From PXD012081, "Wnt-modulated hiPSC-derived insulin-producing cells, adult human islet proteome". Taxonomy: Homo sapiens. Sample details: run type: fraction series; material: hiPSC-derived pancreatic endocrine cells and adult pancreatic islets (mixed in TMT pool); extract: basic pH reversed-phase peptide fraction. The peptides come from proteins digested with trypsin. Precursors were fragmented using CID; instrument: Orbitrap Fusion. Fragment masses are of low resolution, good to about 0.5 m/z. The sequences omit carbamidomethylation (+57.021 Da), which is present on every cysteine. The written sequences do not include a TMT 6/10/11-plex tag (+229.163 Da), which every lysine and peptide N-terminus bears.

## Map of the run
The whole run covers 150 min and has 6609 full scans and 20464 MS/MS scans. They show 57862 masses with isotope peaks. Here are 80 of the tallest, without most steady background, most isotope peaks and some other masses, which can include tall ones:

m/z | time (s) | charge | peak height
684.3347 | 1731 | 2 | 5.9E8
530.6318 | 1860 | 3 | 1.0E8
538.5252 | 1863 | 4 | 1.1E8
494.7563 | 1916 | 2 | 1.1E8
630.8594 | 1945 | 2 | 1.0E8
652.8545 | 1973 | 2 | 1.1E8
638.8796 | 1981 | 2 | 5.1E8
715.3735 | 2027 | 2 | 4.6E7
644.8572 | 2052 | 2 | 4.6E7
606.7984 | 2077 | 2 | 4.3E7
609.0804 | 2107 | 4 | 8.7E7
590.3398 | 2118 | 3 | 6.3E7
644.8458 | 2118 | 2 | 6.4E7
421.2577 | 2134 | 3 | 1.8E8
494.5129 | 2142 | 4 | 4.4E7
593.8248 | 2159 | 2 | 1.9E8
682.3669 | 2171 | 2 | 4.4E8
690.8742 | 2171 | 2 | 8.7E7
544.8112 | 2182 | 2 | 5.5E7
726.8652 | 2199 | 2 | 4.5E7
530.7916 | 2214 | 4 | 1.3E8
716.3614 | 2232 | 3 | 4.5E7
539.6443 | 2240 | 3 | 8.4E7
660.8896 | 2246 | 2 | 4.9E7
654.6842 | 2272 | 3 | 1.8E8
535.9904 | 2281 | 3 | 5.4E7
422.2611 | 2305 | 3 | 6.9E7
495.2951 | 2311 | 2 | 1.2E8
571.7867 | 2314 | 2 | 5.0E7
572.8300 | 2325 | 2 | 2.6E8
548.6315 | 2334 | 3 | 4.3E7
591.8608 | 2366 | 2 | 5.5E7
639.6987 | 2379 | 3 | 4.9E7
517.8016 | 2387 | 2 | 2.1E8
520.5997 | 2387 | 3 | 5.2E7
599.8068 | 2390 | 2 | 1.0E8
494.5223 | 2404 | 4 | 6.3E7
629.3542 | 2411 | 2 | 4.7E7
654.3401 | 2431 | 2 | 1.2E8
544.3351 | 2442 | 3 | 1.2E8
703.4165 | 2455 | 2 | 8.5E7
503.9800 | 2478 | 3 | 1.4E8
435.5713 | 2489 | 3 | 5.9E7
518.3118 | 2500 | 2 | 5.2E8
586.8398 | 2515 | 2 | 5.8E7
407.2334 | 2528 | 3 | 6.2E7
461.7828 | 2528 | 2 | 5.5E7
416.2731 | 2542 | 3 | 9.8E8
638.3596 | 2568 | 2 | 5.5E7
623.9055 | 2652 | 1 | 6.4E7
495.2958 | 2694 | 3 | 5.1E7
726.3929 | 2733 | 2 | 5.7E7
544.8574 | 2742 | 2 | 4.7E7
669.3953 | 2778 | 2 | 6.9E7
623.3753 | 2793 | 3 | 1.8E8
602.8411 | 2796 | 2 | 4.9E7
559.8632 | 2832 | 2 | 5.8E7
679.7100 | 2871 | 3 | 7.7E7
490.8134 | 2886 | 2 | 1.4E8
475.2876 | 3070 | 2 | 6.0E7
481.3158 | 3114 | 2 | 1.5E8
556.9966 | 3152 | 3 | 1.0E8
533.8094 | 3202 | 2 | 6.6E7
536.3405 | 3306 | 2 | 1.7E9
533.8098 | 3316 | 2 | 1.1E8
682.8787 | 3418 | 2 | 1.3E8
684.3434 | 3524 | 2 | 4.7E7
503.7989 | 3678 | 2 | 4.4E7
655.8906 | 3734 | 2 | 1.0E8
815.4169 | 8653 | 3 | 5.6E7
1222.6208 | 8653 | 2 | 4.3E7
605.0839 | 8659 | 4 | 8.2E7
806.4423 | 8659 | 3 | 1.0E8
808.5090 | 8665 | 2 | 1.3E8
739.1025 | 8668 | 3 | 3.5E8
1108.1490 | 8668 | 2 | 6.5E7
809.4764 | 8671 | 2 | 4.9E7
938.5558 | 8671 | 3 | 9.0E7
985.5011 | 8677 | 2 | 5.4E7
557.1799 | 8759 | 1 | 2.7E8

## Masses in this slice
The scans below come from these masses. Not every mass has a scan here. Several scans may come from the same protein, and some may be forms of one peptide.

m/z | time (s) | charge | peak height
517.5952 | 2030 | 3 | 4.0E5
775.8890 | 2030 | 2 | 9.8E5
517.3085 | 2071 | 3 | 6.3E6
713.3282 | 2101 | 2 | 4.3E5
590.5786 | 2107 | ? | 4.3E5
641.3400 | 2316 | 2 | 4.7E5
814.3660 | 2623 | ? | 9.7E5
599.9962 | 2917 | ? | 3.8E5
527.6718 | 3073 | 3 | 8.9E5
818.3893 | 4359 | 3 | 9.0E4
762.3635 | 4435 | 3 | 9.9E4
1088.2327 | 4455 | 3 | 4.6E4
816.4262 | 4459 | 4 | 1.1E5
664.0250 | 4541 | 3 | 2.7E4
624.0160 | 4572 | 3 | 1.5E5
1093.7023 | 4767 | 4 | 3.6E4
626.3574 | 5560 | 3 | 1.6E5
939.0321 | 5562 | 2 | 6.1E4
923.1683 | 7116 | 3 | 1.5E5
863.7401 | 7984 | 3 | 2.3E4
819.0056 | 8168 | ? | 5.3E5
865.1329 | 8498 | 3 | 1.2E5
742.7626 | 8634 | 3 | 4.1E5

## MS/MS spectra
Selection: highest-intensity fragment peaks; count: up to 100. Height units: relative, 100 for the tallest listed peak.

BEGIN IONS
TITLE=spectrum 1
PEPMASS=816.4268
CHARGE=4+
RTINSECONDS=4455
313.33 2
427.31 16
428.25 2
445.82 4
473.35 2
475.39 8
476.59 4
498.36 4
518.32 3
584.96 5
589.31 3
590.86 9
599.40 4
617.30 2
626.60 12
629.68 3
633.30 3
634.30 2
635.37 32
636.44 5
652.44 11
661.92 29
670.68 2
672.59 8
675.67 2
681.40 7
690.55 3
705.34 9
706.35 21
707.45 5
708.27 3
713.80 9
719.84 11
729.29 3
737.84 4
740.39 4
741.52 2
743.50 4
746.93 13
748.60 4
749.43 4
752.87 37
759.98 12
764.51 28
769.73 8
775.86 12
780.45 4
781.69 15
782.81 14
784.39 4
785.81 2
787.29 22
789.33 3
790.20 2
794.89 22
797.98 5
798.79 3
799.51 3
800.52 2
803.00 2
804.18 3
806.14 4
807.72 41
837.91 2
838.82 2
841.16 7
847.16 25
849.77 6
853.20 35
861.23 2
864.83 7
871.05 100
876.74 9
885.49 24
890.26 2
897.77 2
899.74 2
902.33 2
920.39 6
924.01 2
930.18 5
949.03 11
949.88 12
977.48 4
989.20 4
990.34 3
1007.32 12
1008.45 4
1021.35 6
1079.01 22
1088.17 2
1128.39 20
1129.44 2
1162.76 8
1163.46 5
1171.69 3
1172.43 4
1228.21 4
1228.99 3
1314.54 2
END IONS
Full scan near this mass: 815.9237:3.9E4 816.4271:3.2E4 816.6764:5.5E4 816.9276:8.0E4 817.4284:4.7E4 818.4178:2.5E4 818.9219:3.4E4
Peak annotations:
- 475.39: y2+
- 635.37: y3+
- 706.35: y4+
- 807.72: y5+
- 920.39: y6+
- 1007.32: y7+
- 590.86: b7++
- 661.92: b9++
- 705.34: b10++
- 885.49: b14++
- 949.88: b15++
- 1079.01: b18++
- 1128.39: b19++
- 626.60: b8++ or b2-H2O+
- 636.44: y3+ 13C
- 707.45: y4+ 13C
- 1008.45: y7+ 13C
Proposed sequence: KGGSYTQAASSDSAQGSDVSLTACKV, 99%

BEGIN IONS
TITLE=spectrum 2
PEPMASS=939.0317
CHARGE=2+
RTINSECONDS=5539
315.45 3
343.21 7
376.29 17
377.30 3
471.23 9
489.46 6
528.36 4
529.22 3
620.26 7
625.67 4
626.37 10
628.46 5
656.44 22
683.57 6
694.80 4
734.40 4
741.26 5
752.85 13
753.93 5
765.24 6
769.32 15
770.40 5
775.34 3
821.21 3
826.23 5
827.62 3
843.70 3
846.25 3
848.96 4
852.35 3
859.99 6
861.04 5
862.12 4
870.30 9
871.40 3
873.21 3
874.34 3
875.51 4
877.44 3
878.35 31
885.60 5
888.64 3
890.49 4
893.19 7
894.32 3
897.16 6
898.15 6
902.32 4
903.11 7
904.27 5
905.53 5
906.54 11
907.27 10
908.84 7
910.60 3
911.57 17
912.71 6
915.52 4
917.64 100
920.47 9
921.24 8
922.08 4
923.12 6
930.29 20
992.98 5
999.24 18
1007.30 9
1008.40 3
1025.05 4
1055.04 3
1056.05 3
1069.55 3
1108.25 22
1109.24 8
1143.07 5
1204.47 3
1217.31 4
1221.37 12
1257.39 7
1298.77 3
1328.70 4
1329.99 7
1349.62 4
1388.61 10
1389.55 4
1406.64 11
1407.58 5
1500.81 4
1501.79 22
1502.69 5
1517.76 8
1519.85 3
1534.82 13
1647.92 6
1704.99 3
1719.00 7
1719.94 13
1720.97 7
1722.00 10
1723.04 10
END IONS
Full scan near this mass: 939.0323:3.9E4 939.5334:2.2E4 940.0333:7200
Peak annotations:
- 376.29: y1+
- 620.26: y3+
- 734.40: y4+
- 821.21: y5+
- 878.35: y6+
- 1007.30: y7+
- 1108.25: y8+
- 1221.37: y9+
- 1349.62: y10+
- 1406.64: y11+
- 1534.82: y12+
- 343.21: b1+
- 471.23: b2+
- 528.36: b3+
- 656.44: b4+
- 769.32: b5+
- 870.30: b6+
- 999.24: b7+
- 1388.61: b11+
- 1501.79: b12+
- 1204.47: y9-NH3+
- 1517.76: y12-NH3+
- 852.35: b6-H2O+
- 741.26: a5+
- 377.30: y1+ 13C
- 770.40: b5+ 13C
- 871.40: b6+ 13C
- 1008.40: y7+ 13C
- 1109.24: y8+ 13C
- 1407.58: y11+ 13C
- 1502.69: b12+ 13C
Proposed sequence: LQGQITEGSNMIK, 99%

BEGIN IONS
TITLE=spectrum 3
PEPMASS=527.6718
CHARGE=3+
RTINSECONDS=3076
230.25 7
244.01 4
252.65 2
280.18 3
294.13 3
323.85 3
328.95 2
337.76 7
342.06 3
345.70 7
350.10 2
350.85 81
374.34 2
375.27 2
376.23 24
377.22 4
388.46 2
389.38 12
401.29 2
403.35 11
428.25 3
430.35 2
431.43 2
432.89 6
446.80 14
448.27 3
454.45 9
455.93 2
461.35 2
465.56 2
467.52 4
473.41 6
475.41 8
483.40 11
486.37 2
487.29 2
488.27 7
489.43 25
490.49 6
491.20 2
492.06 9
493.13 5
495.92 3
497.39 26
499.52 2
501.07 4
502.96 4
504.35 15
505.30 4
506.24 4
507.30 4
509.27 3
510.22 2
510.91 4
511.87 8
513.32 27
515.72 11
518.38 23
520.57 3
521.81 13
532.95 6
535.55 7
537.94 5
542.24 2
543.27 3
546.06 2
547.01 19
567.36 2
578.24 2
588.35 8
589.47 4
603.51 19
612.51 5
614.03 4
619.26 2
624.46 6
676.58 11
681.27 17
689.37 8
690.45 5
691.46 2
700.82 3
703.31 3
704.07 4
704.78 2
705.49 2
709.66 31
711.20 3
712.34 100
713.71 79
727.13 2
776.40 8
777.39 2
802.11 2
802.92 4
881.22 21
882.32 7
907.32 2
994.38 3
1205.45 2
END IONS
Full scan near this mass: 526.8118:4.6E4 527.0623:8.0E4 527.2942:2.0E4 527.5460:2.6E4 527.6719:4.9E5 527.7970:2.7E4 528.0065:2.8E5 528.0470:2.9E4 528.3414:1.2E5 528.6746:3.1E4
Peak annotations:
- 376.23: y1+
- 489.43: y2+
- 588.35: y3+
- 689.37: y4+
- 776.40: y5+
- 454.45: y6++
- 403.35: b3++
- 446.80: b4++
- 497.39: b5++
- 547.01: b6++
- 603.51: b7++
- 521.81: prec-H2O+++
- 377.22: y1+ 13C
- 490.49: y2+ 13C
- 589.47: y3+ 13C
Proposed sequence: KSMSTVLK, 80%; KSMSTVIK, 15%

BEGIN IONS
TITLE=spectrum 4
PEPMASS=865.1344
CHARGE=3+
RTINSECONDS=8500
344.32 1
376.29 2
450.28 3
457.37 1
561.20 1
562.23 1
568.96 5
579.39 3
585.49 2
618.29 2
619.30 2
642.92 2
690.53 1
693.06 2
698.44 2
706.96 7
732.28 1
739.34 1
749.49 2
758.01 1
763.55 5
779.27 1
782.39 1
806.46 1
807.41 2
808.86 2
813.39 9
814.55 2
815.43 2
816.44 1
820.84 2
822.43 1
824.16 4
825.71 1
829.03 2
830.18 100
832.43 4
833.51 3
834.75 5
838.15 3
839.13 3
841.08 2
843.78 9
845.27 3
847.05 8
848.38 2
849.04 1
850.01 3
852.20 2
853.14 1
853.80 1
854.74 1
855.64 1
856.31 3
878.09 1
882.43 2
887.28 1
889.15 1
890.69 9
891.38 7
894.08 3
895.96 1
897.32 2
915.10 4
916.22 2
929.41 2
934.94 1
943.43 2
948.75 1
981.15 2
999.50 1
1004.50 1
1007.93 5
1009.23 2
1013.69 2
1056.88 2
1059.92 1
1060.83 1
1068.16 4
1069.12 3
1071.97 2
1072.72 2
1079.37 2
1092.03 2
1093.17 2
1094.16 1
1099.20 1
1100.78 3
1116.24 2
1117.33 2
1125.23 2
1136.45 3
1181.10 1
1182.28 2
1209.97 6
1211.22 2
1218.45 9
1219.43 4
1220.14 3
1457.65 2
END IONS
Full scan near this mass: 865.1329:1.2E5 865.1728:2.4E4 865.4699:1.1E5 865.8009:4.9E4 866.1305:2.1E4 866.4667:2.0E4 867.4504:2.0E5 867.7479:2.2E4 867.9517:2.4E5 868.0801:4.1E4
Peak annotations:
- 450.28: y4+
- 579.39: y5+
- 890.69: y13++
- 585.49: b3+
- 698.44: b4+
- 813.39: b5+
- 642.92: b7++
- 763.55: b9++
- 1007.93: b13++
- 1072.72: b14++
- 1136.45: b16++
- 814.55: b5+ 13C
Proposed sequence: NLQLDKNQISCIEEGAFR, 99%

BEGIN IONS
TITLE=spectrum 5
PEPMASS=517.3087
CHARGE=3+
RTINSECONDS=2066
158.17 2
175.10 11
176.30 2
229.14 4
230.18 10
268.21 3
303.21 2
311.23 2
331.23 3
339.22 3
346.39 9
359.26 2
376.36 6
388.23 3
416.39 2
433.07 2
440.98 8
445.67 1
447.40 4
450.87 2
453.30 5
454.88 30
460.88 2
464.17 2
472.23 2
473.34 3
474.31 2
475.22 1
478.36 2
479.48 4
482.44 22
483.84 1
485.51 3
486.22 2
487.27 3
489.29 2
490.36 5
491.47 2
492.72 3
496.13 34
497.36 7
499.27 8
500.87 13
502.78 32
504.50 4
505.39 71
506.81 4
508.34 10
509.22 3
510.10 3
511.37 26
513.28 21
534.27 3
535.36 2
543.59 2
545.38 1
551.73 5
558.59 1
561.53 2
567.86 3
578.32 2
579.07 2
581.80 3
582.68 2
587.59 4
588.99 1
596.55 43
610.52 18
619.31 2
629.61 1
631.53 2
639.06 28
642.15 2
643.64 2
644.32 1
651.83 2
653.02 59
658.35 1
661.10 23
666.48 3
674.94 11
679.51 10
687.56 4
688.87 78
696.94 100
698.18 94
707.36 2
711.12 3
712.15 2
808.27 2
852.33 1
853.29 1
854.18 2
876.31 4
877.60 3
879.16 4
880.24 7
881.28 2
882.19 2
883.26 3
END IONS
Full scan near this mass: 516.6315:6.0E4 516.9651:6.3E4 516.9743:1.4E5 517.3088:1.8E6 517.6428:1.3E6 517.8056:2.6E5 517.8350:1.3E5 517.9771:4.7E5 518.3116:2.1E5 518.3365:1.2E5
Peak annotations:
- 175.10: y1+
- 513.28: y5+
- 581.80: y8++
- 610.52: y9++
- 331.23: b1+
- 388.23: b2+
- 454.88: b4++
- 567.86: b6++
- 596.55: b7++
- 653.02: b8++
- 688.87: b9++
- 679.51: b9-H2O++
- 511.37: prec-H2O+++
Proposed sequence: TGYKEPGIAR, 99%

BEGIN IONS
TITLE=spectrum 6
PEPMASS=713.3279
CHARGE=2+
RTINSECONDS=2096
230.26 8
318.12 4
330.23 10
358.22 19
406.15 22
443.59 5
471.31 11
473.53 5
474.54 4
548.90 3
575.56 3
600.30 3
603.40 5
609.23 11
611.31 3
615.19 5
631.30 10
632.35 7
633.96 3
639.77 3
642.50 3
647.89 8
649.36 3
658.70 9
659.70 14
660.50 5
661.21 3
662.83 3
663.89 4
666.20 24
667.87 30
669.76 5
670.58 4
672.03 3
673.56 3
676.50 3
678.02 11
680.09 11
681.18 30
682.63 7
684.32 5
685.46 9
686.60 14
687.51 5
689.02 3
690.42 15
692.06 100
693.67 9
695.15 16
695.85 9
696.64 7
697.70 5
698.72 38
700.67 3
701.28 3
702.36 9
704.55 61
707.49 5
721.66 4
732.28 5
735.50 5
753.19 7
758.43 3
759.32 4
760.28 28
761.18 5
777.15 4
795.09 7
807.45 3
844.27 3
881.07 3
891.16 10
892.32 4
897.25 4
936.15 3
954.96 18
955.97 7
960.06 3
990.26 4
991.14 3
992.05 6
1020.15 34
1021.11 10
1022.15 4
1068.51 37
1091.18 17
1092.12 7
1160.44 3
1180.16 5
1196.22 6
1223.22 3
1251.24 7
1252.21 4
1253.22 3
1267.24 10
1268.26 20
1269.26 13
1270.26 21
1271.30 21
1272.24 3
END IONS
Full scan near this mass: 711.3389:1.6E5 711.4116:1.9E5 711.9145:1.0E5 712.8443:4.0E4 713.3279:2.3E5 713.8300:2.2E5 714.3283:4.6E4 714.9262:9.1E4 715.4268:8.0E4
Peak annotations:
- 406.15: y3+
- 666.20: y5+
- 1068.51: y8+
- 358.22: b1+
- 471.31: b2+
- 631.30: b3+
- 760.28: b4+
- 891.16: b5+
- 1020.15: b6+
- 318.12: y2-NH3+
- 777.15: y6-H2O+
- 330.23: a1+
- 603.40: a3+
- 704.55: prec-H2O++
- 761.18: b4+ 13C
- 892.32: b5+ 13C
- 1021.11: b6+ 13C
Proposed sequence: QLCEMEACR, 99%

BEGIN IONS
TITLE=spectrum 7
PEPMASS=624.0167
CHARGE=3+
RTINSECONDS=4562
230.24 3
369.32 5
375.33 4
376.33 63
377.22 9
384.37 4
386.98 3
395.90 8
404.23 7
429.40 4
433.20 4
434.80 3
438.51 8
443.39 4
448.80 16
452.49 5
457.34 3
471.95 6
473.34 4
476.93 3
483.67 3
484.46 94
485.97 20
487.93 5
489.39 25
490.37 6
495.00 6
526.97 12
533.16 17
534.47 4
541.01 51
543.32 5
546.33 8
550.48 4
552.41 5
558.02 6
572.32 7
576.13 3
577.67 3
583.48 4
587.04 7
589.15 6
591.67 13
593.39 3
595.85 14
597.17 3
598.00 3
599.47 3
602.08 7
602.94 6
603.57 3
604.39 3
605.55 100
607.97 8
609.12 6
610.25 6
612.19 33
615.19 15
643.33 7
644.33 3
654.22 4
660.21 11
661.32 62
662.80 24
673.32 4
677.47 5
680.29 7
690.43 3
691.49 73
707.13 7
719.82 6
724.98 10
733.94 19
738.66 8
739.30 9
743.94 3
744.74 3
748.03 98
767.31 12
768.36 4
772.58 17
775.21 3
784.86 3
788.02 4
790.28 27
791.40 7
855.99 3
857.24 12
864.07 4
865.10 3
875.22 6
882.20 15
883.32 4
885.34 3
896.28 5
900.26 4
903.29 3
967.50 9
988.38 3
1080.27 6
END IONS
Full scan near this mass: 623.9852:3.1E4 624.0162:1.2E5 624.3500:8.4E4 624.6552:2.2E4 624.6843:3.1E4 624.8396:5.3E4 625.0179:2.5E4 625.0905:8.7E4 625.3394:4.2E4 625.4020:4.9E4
Peak annotations:
- 376.33: y1+
- 489.39: y2+
- 546.33: y3+
- 661.32: y4+
- 790.28: y5+
- 395.90: y5++
- 654.22: b4+
- 767.31: b5+
- 448.80: b6++
- 967.50: b7+
- 484.46: b7++
- 541.01: b8++
- 605.55: b9++
- 662.80: b10++
- 691.49: b11++
- 748.03: b12++
- 377.22: y1+ 13C
- 490.37: y2+ 13C
- 768.36: b5+ 13C
- 791.40: y5+ 13C
Proposed sequence: HSEALEALEN(+0.98)GIK, 99%

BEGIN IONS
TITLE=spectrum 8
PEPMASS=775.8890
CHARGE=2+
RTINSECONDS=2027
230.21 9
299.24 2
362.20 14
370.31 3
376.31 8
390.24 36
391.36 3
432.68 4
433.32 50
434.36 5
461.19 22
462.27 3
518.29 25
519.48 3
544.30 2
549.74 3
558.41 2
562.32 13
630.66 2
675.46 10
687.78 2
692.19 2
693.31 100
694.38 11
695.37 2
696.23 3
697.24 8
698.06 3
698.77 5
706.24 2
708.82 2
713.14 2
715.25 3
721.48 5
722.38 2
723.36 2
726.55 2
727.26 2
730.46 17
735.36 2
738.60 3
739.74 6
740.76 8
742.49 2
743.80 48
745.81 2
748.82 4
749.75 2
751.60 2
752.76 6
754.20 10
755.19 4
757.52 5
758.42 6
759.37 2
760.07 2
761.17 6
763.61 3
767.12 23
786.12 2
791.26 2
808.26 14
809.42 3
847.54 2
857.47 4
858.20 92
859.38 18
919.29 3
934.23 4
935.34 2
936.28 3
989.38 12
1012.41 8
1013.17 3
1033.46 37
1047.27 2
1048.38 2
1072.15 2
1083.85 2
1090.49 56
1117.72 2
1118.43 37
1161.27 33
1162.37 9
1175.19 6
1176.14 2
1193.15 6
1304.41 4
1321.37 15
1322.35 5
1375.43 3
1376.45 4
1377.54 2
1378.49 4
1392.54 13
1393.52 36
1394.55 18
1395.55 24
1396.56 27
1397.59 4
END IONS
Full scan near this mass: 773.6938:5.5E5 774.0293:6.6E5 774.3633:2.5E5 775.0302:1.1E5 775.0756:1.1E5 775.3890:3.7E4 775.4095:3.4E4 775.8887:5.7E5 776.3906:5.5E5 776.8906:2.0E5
Peak annotations:
- 376.31: y1+
- 433.32: y2+
- 562.32: y3+
- 693.31: y4+
- 808.26: y5+
- 1033.46: y7+
- 1090.49: y8+
- 390.24: b1+
- 461.19: b2+
- 518.29: b3+
- 858.20: b6+
- 989.38: b7+
- 1118.43: b8+
- 544.30: y3-H2O+
- 362.20: a1+
- 767.12: prec-H2O++
- 391.36: b1+ 13C
- 434.36: y2+ 13C
- 462.27: b2+ 13C
- 519.48: b3+ 13C
- 694.38: y4+ 13C
- 809.42: y5+ 13C
- 859.38: b6+ 13C
Proposed sequence: CAGPQDMEGK, 99%

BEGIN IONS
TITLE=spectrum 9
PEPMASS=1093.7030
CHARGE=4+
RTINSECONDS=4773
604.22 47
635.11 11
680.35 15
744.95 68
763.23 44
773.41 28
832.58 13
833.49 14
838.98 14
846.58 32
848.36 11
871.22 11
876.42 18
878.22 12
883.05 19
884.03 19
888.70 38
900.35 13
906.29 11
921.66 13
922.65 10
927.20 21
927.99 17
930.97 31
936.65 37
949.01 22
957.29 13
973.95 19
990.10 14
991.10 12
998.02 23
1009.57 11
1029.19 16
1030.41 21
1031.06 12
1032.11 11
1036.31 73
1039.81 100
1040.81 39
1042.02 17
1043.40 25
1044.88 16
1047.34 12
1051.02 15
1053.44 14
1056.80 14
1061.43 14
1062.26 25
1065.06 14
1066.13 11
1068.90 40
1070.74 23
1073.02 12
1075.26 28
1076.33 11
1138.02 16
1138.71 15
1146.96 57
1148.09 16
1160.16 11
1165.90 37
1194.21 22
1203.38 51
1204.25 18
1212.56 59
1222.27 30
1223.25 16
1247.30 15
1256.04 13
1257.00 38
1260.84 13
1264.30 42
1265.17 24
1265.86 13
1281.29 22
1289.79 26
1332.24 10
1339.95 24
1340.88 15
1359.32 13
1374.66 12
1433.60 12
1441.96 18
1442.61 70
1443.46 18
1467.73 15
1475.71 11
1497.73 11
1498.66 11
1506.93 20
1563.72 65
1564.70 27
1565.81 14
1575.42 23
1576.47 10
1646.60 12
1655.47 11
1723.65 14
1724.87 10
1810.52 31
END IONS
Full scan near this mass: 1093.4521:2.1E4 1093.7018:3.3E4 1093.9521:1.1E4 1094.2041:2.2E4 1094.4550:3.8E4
Peak annotations:
- 763.23: y7+
- 876.42: y8+
- 1264.30: y11+
- 1563.72: y14+
- 1723.65: y15+
- 1810.52: y16+
- 1146.96: y20++
- 1260.84: y22++
- 1339.95: y24++
- 1441.96: y26++
- 604.22: b3+
- 1062.26: b7+
- 1222.27: b8+
- 1359.32: b9+
- 680.35: b9++
- 744.95: b10++
- 846.58: b12++
- 1039.81: b16++
- 1212.56: b19++
- 1036.31: b25+++
- 1165.90: b28+++
- 1203.38: b29+++ or b19-H2O++
- 1223.25: b8+ 13C
- 1265.17: y11+ 13C
- 1564.70: y14+ 13C
Proposed sequence: CVDGQCICHEGFTGLDCGQHSCPSDCNNLGQCVSGR selected as M+1, 99%

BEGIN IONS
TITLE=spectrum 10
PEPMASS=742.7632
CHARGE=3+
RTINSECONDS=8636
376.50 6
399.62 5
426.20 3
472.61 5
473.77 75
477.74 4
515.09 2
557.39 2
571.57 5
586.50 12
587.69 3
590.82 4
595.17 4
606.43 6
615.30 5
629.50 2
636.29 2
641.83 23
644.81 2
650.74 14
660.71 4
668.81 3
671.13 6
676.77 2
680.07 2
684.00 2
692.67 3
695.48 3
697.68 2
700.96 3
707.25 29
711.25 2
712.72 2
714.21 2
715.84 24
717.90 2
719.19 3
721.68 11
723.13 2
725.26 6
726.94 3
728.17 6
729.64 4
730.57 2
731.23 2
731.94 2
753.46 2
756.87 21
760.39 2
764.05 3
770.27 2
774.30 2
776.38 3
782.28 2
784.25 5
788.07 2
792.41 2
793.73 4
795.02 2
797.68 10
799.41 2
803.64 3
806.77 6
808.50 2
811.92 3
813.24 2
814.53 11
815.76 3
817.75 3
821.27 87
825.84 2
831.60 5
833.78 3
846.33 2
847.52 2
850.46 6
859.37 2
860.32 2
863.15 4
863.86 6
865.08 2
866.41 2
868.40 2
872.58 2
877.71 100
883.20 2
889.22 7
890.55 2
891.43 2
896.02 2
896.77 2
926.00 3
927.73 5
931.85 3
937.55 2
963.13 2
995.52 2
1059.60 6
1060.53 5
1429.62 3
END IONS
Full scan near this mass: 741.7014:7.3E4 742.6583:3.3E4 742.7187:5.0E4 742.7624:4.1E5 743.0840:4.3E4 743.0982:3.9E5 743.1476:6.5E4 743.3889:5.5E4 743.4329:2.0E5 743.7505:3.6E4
Peak annotations:
- 376.50: y1+
- 473.77: y2+
- 586.50: y3+
- 715.84: y4+
- 814.53: y5+
- 927.73: y6+
- 515.09: b8++
- 571.57: b9++
- 650.74: b11++
- 707.25: b12++
- 756.87: b13++
- 821.27: b14++
- 877.71: b15++
- 797.68: y5-NH3+
- 641.83: b11-H2O++
- 587.69: y3+ 13C
Proposed sequence: TSHLSDTGISALVEIPK, 99%

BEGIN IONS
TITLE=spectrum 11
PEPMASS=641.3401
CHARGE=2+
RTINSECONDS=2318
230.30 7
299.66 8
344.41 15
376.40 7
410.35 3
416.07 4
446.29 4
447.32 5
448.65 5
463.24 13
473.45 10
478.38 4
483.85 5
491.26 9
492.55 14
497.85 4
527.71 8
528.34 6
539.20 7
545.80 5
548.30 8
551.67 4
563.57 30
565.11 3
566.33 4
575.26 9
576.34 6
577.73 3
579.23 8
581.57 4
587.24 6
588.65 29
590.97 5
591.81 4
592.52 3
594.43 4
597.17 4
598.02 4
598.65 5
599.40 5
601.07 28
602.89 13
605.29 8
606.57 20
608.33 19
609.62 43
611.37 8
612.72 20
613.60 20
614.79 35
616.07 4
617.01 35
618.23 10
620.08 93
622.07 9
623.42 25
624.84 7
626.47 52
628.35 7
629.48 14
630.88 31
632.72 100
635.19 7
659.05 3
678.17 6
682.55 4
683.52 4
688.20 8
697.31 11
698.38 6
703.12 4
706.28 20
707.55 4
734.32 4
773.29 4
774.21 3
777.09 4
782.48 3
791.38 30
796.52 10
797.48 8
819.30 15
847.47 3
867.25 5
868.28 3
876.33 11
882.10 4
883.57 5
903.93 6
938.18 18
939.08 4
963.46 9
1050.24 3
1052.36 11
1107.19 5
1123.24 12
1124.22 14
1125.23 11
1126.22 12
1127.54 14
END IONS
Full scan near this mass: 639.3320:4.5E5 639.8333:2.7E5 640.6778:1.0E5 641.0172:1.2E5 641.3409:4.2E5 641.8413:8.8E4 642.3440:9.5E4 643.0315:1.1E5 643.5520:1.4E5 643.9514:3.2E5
Peak annotations:
- 734.32: y8+
- 791.38: y9+
- 938.18: y10+
- 491.26: b2+
- 548.30: b3+
- 635.19: b4+
- 706.28: b5+
- 819.30: b6+
- 876.33: b7+
- 963.46: b8+
- 773.29: y9-H2O+
- 688.20: b5-H2O+
- 463.24: y5+ or a2+
- 632.72: prec-H2O++
- 939.08: y10+ 13C
Proposed sequence: NFGSALGSSGR, 99%

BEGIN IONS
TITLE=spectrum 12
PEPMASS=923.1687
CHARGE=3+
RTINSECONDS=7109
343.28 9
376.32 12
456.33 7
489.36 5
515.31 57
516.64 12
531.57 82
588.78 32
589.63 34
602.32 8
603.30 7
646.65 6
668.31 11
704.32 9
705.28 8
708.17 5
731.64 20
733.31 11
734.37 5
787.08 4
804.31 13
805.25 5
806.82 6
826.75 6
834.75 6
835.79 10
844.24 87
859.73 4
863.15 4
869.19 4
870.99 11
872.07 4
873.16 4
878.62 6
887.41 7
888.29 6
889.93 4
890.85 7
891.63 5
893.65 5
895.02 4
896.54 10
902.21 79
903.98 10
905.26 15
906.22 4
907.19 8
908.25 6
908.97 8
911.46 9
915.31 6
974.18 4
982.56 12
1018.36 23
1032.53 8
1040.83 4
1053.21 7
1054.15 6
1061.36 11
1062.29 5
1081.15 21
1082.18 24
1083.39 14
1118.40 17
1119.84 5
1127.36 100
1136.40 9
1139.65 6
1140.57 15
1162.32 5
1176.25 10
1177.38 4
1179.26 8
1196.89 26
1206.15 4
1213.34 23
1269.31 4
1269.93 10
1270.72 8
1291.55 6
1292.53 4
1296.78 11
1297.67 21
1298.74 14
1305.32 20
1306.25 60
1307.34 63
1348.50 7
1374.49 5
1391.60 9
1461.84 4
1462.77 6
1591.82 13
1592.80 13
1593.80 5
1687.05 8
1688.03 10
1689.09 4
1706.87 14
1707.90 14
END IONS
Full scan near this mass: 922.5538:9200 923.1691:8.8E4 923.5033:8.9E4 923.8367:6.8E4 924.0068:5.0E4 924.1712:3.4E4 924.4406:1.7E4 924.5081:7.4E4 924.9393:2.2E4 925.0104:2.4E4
Peak annotations:
- 376.32: y1+
- 489.36: y2+
- 704.32: y4+
- 531.57: y5++
- 588.78: y6++
- 1291.55: y7+
- 1461.84: y9+
- 731.64: y9++
- 1687.05: y11+
- 844.24: y11++
- 982.56: y13++
- 1018.36: y14++
- 1127.36: y16++
- 1213.34: y18++
- 343.28: b1+
- 515.31: b3+
- 602.32: b4+
- 733.31: b5+
- 804.31: b6+
- 589.63: b9++
- 1306.25: b10+
- 1591.82: b13+
- 1706.87: b14+
- 1032.53: b15++
- 1140.57: b17++
- 1196.89: b18++
- 734.37: b5+ 13C
- 805.25: b6+ 13C
- 1292.53: y7+ 13C
- 1592.80: b13+ 13C
- 1688.03: y11+ 13C
- 1707.90: b14+ 13C
Proposed sequence: LGDSMANYPQGLDDKTNIK, 99%

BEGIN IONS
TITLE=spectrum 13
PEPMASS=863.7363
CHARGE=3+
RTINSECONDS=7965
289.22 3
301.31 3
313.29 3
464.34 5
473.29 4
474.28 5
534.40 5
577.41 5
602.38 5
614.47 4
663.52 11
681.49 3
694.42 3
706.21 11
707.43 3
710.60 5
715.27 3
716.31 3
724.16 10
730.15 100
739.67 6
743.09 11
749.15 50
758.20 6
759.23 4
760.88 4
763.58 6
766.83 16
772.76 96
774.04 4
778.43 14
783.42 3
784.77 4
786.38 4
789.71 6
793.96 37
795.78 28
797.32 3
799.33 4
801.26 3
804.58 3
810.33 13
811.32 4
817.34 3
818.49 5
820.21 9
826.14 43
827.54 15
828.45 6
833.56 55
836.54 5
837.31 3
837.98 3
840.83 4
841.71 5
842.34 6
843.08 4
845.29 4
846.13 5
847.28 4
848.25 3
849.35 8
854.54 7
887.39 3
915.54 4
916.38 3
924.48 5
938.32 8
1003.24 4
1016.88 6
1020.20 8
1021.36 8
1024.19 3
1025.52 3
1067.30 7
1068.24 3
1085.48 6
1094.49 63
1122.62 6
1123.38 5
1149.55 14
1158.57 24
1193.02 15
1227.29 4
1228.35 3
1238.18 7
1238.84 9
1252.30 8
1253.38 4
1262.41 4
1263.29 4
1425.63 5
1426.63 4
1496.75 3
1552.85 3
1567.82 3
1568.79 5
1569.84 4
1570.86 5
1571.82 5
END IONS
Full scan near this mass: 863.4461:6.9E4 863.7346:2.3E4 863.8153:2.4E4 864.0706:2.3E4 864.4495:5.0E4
Peak annotations: nothing assigned
Proposed sequence: no reliable match

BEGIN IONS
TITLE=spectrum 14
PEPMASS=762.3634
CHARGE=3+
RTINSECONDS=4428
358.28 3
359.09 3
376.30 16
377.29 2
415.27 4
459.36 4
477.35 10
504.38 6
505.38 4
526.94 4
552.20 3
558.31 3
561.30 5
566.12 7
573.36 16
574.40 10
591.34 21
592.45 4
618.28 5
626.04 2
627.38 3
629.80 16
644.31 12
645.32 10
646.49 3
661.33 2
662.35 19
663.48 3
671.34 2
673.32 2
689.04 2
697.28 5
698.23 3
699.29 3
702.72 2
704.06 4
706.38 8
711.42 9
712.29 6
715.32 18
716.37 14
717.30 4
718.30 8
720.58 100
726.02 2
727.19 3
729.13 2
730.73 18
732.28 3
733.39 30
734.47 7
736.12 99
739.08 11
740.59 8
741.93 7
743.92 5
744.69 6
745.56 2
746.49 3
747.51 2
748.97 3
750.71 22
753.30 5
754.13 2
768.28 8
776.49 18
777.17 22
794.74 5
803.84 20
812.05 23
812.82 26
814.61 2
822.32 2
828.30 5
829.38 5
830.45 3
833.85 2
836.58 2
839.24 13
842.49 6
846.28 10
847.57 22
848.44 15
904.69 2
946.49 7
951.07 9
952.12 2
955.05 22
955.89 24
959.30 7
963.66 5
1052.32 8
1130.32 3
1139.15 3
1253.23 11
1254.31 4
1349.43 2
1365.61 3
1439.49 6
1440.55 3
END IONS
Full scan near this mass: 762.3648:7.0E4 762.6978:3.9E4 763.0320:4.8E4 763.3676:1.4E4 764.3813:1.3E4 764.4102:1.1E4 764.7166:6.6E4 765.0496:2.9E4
Peak annotations:
- 376.30: y1+
- 477.35: y2+
- 591.34: y3+
- 662.35: y4+
- 733.39: y5+
- 822.32: b5+
- 1052.32: b7+
- 1439.49: b10+
- 720.58: b10++
- 777.17: b11++
- 812.82: b12++
- 955.89: b15++
- 573.36: y3-H2O+
- 644.31: y4-H2O+
- 715.32: y5-H2O+
- 711.42: b10-H2O++
- 377.29: y1+ 13C
- 592.45: y3+ 13C
- 663.48: y4+ 13C
- 734.47: y5+ 13C
- 1440.55: b10+ 13C
Proposed sequence: CDDDSETSNWIAANTK, 99%

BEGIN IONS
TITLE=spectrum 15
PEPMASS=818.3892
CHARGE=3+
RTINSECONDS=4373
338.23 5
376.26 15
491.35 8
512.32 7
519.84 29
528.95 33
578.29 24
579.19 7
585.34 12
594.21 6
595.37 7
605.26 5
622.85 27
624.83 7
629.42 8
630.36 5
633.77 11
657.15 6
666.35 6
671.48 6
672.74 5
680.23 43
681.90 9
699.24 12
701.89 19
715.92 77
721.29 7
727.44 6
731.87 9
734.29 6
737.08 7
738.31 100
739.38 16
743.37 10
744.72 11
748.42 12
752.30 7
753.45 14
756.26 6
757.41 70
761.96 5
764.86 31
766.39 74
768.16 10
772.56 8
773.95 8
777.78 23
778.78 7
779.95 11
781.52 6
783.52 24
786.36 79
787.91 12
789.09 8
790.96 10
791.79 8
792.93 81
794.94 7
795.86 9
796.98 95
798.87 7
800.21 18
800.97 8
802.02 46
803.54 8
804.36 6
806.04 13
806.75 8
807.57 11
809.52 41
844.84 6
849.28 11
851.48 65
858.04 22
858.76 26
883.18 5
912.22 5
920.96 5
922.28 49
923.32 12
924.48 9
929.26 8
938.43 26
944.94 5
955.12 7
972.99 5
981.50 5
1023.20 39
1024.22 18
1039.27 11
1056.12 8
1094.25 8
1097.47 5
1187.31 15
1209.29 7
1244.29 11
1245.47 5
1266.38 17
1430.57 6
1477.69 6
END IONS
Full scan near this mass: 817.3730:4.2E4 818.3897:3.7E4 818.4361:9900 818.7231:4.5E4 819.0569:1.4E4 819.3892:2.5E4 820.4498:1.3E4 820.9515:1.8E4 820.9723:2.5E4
Peak annotations:
- 376.26: y1+
- 491.35: y2+
- 578.29: y3+
- 738.31: y4+
- 851.48: y5+
- 922.28: y6+
- 1023.20: y7+
- 512.32: y7++
- 605.26: y9++
- 1266.38: y10+
- 633.77: y10++
- 699.24: y11++
- 595.37: b3+
- 666.35: b4+
- 528.95: b7++
- 1187.31: b8+
- 594.21: b8++
- 622.85: b9++
- 680.23: b10++
- 1430.57: b11+
- 715.92: b11++
- 766.39: b12++
- 802.02: b13++
- 858.76: b14++
- 938.43: b15++
- 1039.27: b17++
- 721.29: y4-NH3+
- 757.41: b12-H2O++
- 792.93: b13-H2O++
- 579.19: y3+ 13C
- 739.38: y4+ 13C
- 923.32: y6+ 13C
- 1024.22: y7+ 13C
Proposed sequence: HLDACETMGN(+0.98)ATAICSDK, 98%

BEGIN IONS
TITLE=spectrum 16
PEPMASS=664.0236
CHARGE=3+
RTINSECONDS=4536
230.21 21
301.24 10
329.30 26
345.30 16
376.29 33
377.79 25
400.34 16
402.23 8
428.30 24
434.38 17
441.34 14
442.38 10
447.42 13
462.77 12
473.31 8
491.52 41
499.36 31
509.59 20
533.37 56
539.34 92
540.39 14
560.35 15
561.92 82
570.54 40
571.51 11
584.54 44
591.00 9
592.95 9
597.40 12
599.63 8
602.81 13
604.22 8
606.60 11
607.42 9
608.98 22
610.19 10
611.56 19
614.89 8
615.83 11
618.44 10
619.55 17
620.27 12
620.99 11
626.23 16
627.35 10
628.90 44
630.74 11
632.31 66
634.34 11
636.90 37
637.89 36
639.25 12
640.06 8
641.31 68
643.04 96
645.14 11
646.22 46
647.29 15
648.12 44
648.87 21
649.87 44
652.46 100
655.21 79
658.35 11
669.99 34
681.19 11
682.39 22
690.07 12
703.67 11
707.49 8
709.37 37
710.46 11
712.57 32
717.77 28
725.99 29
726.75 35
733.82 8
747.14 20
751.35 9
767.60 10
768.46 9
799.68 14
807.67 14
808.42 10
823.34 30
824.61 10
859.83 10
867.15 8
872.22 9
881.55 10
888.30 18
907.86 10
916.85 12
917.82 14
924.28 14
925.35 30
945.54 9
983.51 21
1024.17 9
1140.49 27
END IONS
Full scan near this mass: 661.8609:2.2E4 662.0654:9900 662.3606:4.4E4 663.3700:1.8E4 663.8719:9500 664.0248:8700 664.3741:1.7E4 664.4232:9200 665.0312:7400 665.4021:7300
Peak annotations:
- 376.29: y1+
- 539.34: y2+
- 652.46: y3+
- 709.37: y4+
- 345.30: b1+
- 402.23: b2+
- 626.23: b4+
- 377.79: b5++
- 434.38: b6++
- 462.77: b7++
- 491.52: b8++
- 584.54: b9++
- 641.31: b10++
- 669.99: b11++
- 726.75: y11++ or b12++
- 823.34: y13++ or y5+
- 658.35: prec-H2O+++
- 540.39: y2+ 13C
- 710.46: y4+ 13C
Proposed sequence: DGHSQLGGWNGIYK, 99%

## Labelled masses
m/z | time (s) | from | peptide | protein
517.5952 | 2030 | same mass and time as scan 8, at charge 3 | CAGPQDMEGK | SLIT1
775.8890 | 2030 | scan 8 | CAGPQDMEGK | SLIT1
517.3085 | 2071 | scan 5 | TGYKEPGIAR | SLIT1
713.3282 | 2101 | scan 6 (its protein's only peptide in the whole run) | QLCEMEACR | CDR2L (rests on one peptide)
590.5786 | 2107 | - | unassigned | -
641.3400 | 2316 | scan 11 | NFGSALGSSGR | ARHGEF10L
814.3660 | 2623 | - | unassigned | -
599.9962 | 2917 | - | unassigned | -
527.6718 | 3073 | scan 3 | KSMSTVLK (I or L uncertain) | ATP2B1 (or a close relative)
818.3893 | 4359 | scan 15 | HLDACETMGN(+0.98)ATAICSDK | ATP2B1 (or a close relative)
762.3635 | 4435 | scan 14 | CDDDSETSNWIAANTK | ARIH1
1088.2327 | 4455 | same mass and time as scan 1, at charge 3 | KGGSYTQAASSDSAQGSDVSLTACKV | HLA-A
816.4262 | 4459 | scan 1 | KGGSYTQAASSDSAQGSDVSLTACKV | HLA-A
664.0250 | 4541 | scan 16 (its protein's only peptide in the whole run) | DGHSQLGGWNGIYK | ARSD (rests on one peptide)
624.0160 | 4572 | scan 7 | HSEALEALEN(+0.98)GIK | FARP1
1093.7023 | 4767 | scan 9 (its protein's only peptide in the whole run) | CVDGQCICHEGFTGLDCGQHSCPSDCNNLGQCVSGR selected as M+1 | TNC (rests on one peptide)
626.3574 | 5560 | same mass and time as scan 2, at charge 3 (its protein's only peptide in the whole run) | LQGQITEGSNMIK | KAT7 (rests on one peptide)
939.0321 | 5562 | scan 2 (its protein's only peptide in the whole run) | LQGQITEGSNMIK | KAT7 (rests on one peptide)
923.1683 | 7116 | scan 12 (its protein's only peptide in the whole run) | LGDSMANYPQGLDDKTNIK | NRN1 (rests on one peptide)
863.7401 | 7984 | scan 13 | unassigned | -
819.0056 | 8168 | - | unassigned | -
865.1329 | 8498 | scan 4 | NLQLDKNQISCIEEGAFR | SLIT1
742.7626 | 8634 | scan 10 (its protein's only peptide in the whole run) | TSHLSDTGISALVEIPK | WDR41 (rests on one peptide)

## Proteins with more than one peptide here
- Scans 3 and 15: 2 peptides of Plasma membrane calcium-transporting ATPase 1 (ATP2B1, P20020). These scans cover residues 459-476 and 583-590 of its 1220 residues. Each could also come from a close relative.
- Scans 4, 5 and 8: 3 peptides of Slit homolog 1 protein (SLIT1, O75093). These scans cover residues 161-178 and 883-902 of its 1534 residues.